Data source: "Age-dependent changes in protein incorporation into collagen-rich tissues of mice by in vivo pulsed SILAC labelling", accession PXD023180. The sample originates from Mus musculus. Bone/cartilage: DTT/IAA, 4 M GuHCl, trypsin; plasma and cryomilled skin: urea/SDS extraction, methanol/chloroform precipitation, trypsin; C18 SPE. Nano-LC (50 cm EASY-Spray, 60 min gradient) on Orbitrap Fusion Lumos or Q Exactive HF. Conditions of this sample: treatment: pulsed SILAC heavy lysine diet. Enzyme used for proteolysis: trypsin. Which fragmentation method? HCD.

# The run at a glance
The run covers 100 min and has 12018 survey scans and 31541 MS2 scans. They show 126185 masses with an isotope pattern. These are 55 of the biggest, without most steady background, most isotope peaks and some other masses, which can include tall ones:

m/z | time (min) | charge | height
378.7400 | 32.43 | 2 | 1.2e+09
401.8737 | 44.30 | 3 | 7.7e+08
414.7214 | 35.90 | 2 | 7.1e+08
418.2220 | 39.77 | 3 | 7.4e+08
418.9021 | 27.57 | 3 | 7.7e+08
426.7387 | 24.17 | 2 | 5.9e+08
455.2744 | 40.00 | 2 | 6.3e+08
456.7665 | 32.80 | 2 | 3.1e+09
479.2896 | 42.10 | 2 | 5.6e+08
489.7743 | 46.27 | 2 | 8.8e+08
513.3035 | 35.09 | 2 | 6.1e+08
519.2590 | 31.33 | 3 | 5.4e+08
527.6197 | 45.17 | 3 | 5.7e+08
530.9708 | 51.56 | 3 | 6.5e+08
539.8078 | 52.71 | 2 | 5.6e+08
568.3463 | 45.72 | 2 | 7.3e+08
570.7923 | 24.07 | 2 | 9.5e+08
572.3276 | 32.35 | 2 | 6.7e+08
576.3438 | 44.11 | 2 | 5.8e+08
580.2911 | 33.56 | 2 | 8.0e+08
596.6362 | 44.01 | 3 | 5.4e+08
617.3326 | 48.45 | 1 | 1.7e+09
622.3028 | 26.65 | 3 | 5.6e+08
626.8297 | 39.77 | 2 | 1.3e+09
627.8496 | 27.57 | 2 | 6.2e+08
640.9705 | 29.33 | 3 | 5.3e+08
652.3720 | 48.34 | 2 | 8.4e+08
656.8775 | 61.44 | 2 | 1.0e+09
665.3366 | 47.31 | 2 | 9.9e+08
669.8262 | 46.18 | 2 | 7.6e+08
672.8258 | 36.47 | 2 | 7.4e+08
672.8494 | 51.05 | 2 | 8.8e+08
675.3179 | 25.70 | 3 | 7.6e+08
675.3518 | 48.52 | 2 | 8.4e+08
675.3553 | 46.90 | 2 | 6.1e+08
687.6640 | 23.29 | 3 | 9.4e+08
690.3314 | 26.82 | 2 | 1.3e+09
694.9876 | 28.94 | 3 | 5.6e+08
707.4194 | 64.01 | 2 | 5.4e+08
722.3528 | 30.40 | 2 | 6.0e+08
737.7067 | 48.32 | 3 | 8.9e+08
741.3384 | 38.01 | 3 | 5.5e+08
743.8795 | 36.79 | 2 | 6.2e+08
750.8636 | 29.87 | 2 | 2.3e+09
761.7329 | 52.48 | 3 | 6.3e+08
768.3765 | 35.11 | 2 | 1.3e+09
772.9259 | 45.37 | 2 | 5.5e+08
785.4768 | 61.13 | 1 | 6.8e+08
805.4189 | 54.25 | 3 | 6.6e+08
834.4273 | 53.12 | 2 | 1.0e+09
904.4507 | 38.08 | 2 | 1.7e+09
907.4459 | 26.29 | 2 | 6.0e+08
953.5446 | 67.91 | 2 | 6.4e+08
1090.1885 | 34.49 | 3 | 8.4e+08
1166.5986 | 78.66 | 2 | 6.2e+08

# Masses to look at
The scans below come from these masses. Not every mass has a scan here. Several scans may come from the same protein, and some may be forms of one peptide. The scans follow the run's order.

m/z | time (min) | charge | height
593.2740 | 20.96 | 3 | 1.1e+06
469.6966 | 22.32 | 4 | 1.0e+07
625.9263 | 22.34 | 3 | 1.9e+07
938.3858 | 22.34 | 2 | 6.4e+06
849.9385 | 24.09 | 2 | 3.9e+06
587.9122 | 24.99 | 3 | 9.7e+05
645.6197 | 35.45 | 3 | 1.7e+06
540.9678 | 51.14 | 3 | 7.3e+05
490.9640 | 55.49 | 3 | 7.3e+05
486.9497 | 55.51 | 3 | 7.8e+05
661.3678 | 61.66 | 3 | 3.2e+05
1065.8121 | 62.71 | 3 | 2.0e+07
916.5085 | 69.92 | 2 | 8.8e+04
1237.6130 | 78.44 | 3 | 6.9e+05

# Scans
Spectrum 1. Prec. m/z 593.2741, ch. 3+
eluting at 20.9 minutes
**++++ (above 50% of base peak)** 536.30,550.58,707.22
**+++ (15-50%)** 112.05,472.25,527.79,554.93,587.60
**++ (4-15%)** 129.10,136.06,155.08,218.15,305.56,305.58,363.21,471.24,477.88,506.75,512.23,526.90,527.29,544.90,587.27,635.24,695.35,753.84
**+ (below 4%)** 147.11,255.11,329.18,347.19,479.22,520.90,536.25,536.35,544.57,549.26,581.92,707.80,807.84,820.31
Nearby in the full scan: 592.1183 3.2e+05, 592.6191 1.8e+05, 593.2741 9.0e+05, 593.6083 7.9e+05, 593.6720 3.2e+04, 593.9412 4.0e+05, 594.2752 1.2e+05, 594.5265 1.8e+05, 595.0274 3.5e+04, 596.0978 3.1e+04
Top hit: EESDK[Label:13C(6)]NYFEGTGYAR[Label:13C(6)] 55%
Protein: Laminin subunit alpha-3 (Lama3, Q61789), if the peptide is right
Fragment annotation:
472.25 → y4
587.60 → precursor-NH3³⁺
587.27 → precursor-H2O³⁺

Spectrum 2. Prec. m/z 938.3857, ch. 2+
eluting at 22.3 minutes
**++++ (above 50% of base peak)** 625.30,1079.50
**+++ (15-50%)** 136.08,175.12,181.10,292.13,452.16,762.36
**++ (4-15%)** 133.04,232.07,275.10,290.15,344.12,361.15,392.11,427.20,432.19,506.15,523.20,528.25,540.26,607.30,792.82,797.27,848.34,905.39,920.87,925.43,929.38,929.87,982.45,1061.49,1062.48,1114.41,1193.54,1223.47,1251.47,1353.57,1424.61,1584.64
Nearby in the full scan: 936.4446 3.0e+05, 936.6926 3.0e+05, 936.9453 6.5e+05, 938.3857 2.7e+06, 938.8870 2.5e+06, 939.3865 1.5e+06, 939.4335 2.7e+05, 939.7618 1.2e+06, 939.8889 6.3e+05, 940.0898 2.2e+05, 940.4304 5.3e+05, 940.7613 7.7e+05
Top hit: YQC[Carbamidomethyl]AC[Carbamidomethyl]NPGYHPTHDR 99%
Protein: Fibrillin-1 (Fbn1, Q61554)
Fragment annotation:
625.30 → y5
1079.50 → y9
762.36 → y6
175.12 → y1
136.08 → imm. Y
292.13 → b2
452.16 → b3
792.82 → y13²⁺
1193.54 → y10
1353.57 → y11
1251.47 → b10
427.20 → y3
929.87 → precursor-NH3²⁺
1584.64 → y13
392.11 → int C[Carbamidomethyl]AC[Carbamidomethyl]
432.19 → int NPGY
982.45 → y8
290.15 → y2
925.43 → y7
1424.61 → y12
540.26 → y9²⁺
275.10 → b2-NH3
523.20 → b4
848.34 → y14-NH3²⁺
133.04 → imm. C(cam)
506.15 → int C[Carbamidomethyl]AC[Carbamidomethyl]N
232.07 → int C[Carbamidomethyl]A
528.25 → y4
797.27 → b6
607.30 → y5-H2O
1223.47 → a10
1062.48 → y9-NH3
929.38 → precursor-H2O²⁺
1114.41 → b9
1061.49 → y9-H2O

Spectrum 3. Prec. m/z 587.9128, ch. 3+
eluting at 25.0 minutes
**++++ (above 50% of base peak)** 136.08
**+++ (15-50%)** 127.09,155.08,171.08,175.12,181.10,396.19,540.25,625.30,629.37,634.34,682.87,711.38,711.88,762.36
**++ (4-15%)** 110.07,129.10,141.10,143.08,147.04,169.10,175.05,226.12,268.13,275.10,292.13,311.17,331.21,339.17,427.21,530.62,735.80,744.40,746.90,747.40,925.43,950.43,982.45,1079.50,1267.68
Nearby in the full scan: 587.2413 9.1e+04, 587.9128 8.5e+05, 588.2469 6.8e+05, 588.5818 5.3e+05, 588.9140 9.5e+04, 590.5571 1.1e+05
Compared with scan 2, the neutral mass is about 114.04 Da lighter. The peaks in common include scan 2's y1, y3, y5, y6, y7, y8, y9 and y9²⁺. Shifted by that mass, divided by the ion's charge: that scan's y13²⁺ to 735.80.
Top hit: YQCACNPGYHPTHDR 99%
Protein: Fibrillin-1 (Fbn1, Q61554)
Fragment annotation:
136.08 → imm. Y
625.30 → y5
540.25 → y9²⁺
175.12 → y1
127.09 → int PG-CO
155.08 → int PG
762.36 → y6
292.13 → b2
1079.50 → y9
110.07 → imm. H
735.80 → y13²⁺
275.10 → b2-NH3
427.21 → y3
175.05 → int CA
982.45 → y8
925.43 → y7

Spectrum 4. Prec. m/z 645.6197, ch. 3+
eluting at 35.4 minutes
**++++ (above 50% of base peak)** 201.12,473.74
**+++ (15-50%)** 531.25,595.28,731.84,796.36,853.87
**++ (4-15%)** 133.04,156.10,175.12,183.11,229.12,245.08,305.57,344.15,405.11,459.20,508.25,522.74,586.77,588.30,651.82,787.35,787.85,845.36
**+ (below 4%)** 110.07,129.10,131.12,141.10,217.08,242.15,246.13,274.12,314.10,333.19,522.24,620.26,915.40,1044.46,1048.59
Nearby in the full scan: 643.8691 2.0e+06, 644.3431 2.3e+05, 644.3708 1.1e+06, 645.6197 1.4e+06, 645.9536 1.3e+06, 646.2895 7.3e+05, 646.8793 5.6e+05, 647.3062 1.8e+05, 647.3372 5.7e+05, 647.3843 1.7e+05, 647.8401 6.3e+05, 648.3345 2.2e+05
Top hit: DIDEC[Carbamidomethyl]LQN[Deamidated]GRIC[Carbamidomethyl]NNGR 90%
Protein: Fibrillin-1 (Fbn1, Q61554)
Fragment annotation:
201.12 → a2
473.74 → y8²⁺
853.87 → y14²⁺
531.25 → y9²⁺
731.84 → y12²⁺
595.28 → y10²⁺
796.36 → y13²⁺
229.12 → b2
651.82 → y11²⁺
245.08 → int DE
405.11 → int DEC[Carbamidomethyl]
344.15 → b3
175.12 → y1
586.77 → y10-NH3²⁺
787.85 → y13-H2O²⁺ M+1
133.04 → imm. C(cam)
845.36 → y14-NH3²⁺
787.35 → y13-H2O²⁺
522.74 → y9-NH3²⁺
217.08 → int DE-CO
246.13 → int C[Carbamidomethyl]L-CO
620.26 → y5
242.15 → int LQ
274.12 → int C[Carbamidomethyl]L
1044.46 → y9-NH3

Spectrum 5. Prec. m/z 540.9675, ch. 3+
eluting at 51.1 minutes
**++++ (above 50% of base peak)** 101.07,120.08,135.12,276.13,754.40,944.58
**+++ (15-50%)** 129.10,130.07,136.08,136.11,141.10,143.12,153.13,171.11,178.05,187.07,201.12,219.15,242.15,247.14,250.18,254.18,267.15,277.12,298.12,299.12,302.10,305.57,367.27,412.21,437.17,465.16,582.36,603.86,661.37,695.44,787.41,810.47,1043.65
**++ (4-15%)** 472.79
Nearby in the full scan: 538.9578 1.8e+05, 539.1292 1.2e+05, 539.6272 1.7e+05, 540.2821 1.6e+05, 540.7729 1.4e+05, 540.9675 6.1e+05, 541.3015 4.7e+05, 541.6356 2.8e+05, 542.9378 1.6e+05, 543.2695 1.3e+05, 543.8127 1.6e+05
Top hit: IGEDYVK[Label:13C(6)]DLSQLTK[Label:13C(6)] 99%
Protein: Glycogen phosphorylase, liver form (Pygl, Q9ET01)
Fragment annotation:
754.40 → y13²⁺
135.12 → y1-H2O
944.58 → y8
101.07 → imm. Q
153.13 → y1
302.10 → int GED
136.08 → imm. Y
254.18 → y2
810.47 → y7
242.15 → int QL
661.37 → y11²⁺
171.11 → b2
136.11 → y1-NH3
1043.65 → y9
201.12 → int LS
603.86 → y10²⁺
582.36 → y5
187.07 → int GE
465.16 → int GEDY
695.44 → y6
367.27 → y3
143.12 → a2
472.79 → y8²⁺

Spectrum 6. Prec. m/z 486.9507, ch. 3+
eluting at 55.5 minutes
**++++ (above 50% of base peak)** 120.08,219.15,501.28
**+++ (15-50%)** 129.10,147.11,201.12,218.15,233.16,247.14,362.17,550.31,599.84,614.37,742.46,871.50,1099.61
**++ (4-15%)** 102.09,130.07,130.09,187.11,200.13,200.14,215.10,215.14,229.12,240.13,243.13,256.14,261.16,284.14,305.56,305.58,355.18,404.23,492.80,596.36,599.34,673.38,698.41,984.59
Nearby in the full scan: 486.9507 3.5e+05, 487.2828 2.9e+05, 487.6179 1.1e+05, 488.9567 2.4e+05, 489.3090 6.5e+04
Top hit: IFVDIEKLPWAK 99%
Protein: Glycogen phosphorylase, liver form (Pygl, Q9ET01)
Fragment annotation:
120.08 → imm. F
501.28 → y4
219.15 → int FV-CO
233.16 → a2
129.10 → y1-H2O
871.50 → y7
362.17 → int FVD
1099.61 → y9
550.31 → y9²⁺
201.12 → y2-NH3
218.15 → y2
147.11 → y1
247.14 → int FV
599.84 → y10²⁺
742.46 → y6
614.37 → y5
261.16 → b2
130.09 → y1-NH3
673.38 → y11²⁺
284.14 → int PW
243.13 → int IE
215.10 → int VD
355.18 → int PWA
404.23 → y3
229.12 → int DI
200.14 → y2-H2O
492.80 → y8²⁺
215.14 → int IE-CO
984.59 → y8
187.11 → int VD-CO
256.14 → int PW-CO

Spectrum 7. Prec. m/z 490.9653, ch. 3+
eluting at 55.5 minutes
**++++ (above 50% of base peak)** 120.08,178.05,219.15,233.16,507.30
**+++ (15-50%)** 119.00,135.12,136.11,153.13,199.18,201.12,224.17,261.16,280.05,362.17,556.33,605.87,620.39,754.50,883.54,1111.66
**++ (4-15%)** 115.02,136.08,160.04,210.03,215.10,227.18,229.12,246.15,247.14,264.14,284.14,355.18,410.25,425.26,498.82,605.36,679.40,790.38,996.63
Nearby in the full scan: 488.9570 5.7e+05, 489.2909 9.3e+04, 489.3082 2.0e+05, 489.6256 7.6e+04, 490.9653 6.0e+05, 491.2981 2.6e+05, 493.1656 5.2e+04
Against scan 6, the neutral mass is about 12.04 Da heavier. The peaks in common include scan 6's b2. Shifted by that mass, divided by the ion's charge: that scan's y6 to 754.50, y7 to 883.54, y8 to 996.63, y8²⁺ to 498.82, y9 to 1111.66.
Top hit: IFVDIEK[Label:13C(6)]LPWAK[Label:13C(6)] 99%
Protein: Glycogen phosphorylase, liver form (Pygl, Q9ET01)
Fragment annotation:
120.08 → imm. F
507.30 → y4
219.15 → int FV-CO
233.16 → a2
135.12 → y1-H2O
201.12 → int DI-CO
153.13 → y1
883.54 → y7
224.17 → y2
362.17 → int FVD
261.16 → b2
605.87 → y10²⁺
556.33 → y9²⁺
1111.66 → y9
754.50 → y6
136.11 → y1-NH3
620.39 → y5
247.14 → int FV
284.14 → int PW
679.40 → y11²⁺
498.82 → y8²⁺
996.63 → y8
215.10 → int VD
355.18 → int PWA
229.12 → int DI
410.25 → y3

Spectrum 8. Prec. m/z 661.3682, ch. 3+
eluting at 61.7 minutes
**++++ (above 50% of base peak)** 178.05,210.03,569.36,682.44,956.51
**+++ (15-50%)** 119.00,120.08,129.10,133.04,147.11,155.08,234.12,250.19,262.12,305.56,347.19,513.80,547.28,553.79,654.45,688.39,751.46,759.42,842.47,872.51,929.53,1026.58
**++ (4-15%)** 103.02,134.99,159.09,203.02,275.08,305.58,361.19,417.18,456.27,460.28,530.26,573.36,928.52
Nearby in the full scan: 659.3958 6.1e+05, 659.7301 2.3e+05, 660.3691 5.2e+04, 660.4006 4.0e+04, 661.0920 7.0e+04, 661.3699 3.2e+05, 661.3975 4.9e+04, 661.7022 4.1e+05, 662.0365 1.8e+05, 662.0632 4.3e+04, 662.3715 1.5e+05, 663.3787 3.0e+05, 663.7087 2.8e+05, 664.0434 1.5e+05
Top hit: RWLLLC[Carbamidomethyl]NPGLADLIAEK 99%
Protein: Glycogen phosphorylase, liver form (Pygl, Q9ET01)
Fragment annotation:
569.36 → b4
682.44 → b5
956.51 → b7
133.04 → imm. C(cam)
759.42 → y7
513.80 → y10²⁺
929.53 → y9
1026.58 → y10
347.19 → y3
547.28 → b9-NH3²⁺
842.47 → b6
155.08 → int PG
872.51 → y8
129.10 → y1-H2O
688.39 → y6
654.45 → a5
147.11 → y1
456.27 → b3
928.52 → a7
275.08 → int C[Carbamidomethyl]N
159.09 → imm. W
573.36 → y5
460.28 → y4

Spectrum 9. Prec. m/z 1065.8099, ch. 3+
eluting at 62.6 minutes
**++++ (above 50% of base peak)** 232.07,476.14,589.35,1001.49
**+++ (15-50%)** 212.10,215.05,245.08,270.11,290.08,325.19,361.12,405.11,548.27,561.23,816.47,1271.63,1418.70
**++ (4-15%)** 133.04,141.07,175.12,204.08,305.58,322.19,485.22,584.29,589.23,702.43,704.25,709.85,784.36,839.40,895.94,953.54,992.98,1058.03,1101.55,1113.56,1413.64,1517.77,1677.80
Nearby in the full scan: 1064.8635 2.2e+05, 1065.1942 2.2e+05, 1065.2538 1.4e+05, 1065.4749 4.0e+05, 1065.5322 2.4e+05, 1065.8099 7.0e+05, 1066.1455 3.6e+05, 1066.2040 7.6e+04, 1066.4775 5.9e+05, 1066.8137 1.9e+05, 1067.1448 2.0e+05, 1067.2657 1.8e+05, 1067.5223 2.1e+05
Top hit: AC[Carbamidomethyl]EDIDEC[Carbamidomethyl]SLPNIC[Carbamidomethyl]VFGTC[Carbamidomethyl]HNLPGLFR at M+1 90%
Protein: Fibrillin-1 (Fbn1, Q61554)
Fragment annotation:
1001.49 → y17²⁺
589.35 → y5
232.07 → b2
476.14 → b4
405.11 → int C[Carbamidomethyl]ED
1418.70 → y12
212.10 → int PN
1271.63 → y11
325.19 → int LPN
561.23 → a5
290.08 → int C[Carbamidomethyl]E
361.12 → b3
245.08 → int ED
816.47 → y7
175.12 → y1
839.40 → y14²⁺
485.22 → int PNIC[Carbamidomethyl]
204.08 → a2
702.43 → y6
589.23 → b5
1677.80 → y14
992.98 → y17-NH3²⁺
133.04 → imm. C(cam)
584.29 → int PNIC[Carbamidomethyl]V
1113.56 → y9
1058.03 → y18²⁺
953.54 → y8
709.85 → y12²⁺
1101.55 → y19²⁺
1517.77 → y13
322.19 → y2
895.94 → y15²⁺
704.25 → b6

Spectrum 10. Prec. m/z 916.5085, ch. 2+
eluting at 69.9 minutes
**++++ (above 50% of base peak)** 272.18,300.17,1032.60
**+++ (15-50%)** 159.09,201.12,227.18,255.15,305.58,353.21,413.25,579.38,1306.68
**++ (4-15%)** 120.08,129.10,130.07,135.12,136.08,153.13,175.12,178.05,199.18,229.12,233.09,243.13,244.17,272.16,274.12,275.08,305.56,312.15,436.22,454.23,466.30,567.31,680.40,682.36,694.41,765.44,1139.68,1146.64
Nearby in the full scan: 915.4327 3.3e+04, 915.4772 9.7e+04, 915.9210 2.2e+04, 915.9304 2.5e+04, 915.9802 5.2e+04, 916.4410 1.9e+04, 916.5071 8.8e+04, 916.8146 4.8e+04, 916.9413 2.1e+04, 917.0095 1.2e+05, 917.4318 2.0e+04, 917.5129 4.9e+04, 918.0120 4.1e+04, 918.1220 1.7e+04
Top hit: WLLLC[Carbamidomethyl]NPGLADLIAEK[Label:13C(6)] 99%
Protein: Glycogen phosphorylase, liver form (Pygl, Q9ET01)
Fragment annotation:
300.17 → b2
272.18 → a2
1032.60 → y10
413.25 → b3
159.09 → imm. W
353.21 → y3
201.12 → int DL-CO
579.38 → y5
227.18 → int LL
1306.68 → y12
1146.64 → y11
153.13 → y1
199.18 → int LL-CO
275.08 → int C[Carbamidomethyl]N
454.23 → int PGLAD
765.44 → y7
466.30 → y4
135.12 → y1-H2O
229.12 → int DL
694.41 → y6
274.12 → int LC[Carbamidomethyl]
567.31 → int PGLADL

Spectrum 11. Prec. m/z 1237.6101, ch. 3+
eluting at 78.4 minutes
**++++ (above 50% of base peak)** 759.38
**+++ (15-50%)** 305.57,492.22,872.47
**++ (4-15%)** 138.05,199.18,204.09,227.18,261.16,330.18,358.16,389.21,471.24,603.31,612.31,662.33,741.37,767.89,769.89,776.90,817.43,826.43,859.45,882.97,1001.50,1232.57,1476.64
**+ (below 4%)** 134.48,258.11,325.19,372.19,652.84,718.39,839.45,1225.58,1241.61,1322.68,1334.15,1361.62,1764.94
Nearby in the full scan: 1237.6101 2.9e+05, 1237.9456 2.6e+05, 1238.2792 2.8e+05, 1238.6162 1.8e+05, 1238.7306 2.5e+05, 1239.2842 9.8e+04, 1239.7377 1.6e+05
Top hit: ILCPGGEGFRPNPITVILEDIDECQELPGLCQGGK 90%
Protein: Fibrillin-1 (Fbn1, Q61554)
Fragment annotation:
759.38 → y8
492.22 → y5
872.47 → y9
227.18 → b2
199.18 → a2
826.43 → b16²⁺
261.16 → y3
817.43 → b16-H2O²⁺
1232.57 → y12
662.33 → y7
1476.64 → y14
1001.50 → y10
389.21 → y4
471.24 → int ILED
882.97 → b17²⁺
767.89 → b15-H2O²⁺
358.16 → int LED
776.90 → b15²⁺
330.18 → b3
372.19 → y4-NH3
325.19 → int NPI
1764.94 → b17
258.11 → int QE
1361.62 → y13
1241.61 → b12

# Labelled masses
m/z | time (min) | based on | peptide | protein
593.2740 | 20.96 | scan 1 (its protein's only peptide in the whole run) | EESDK[Label:13C(6)]NYFEGTGYAR[Label:13C(6)] (uncertain) | Lama3, if the peptide is right (rests on one peptide)
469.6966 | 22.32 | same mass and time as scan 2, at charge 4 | YQC[Carbamidomethyl]AC[Carbamidomethyl]NPGYHPTHDR | Fbn1
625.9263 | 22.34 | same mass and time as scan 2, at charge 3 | YQC[Carbamidomethyl]AC[Carbamidomethyl]NPGYHPTHDR | Fbn1
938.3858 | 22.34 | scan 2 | YQC[Carbamidomethyl]AC[Carbamidomethyl]NPGYHPTHDR | Fbn1
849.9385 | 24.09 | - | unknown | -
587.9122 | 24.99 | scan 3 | YQCACNPGYHPTHDR | Fbn1
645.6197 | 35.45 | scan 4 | DIDEC[Carbamidomethyl]LQN[Deamidated]GRIC[Carbamidomethyl]NNGR | Fbn1
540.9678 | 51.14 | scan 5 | IGEDYVK[Label:13C(6)]DLSQLTK[Label:13C(6)] | Pygl
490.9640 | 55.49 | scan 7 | IFVDIEK[Label:13C(6)]LPWAK[Label:13C(6)] | Pygl
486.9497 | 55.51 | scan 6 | IFVDIEKLPWAK | Pygl
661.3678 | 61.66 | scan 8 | RWLLLC[Carbamidomethyl]NPGLADLIAEK | Pygl
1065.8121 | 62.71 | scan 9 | AC[Carbamidomethyl]EDIDEC[Carbamidomethyl]SLPNIC[Carbamidomethyl]VFGTC[Carbamidomethyl]HNLPGLFR at M+1 | Fbn1
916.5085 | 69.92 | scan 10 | WLLLC[Carbamidomethyl]NPGLADLIAEK[Label:13C(6)] | Pygl
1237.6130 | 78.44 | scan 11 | ILCPGGEGFRPNPITVILEDIDECQELPGLCQGGK | Fbn1

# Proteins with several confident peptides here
- Scans 2, 3, 4, 9 and 11: 4 peptides of Fibrillin-1 (Fbn1, Q61554). These scans cover residues 532-547, 1180-1194, 1445-1471 and 1589-1623 of its 2873 residues.
- Scans 5, 6, 7, 8 and 10: 4 peptides of Glycogen phosphorylase, liver form (Pygl, Q9ET01). These scans cover residues 353-364 and 491-521 of its 850 residues.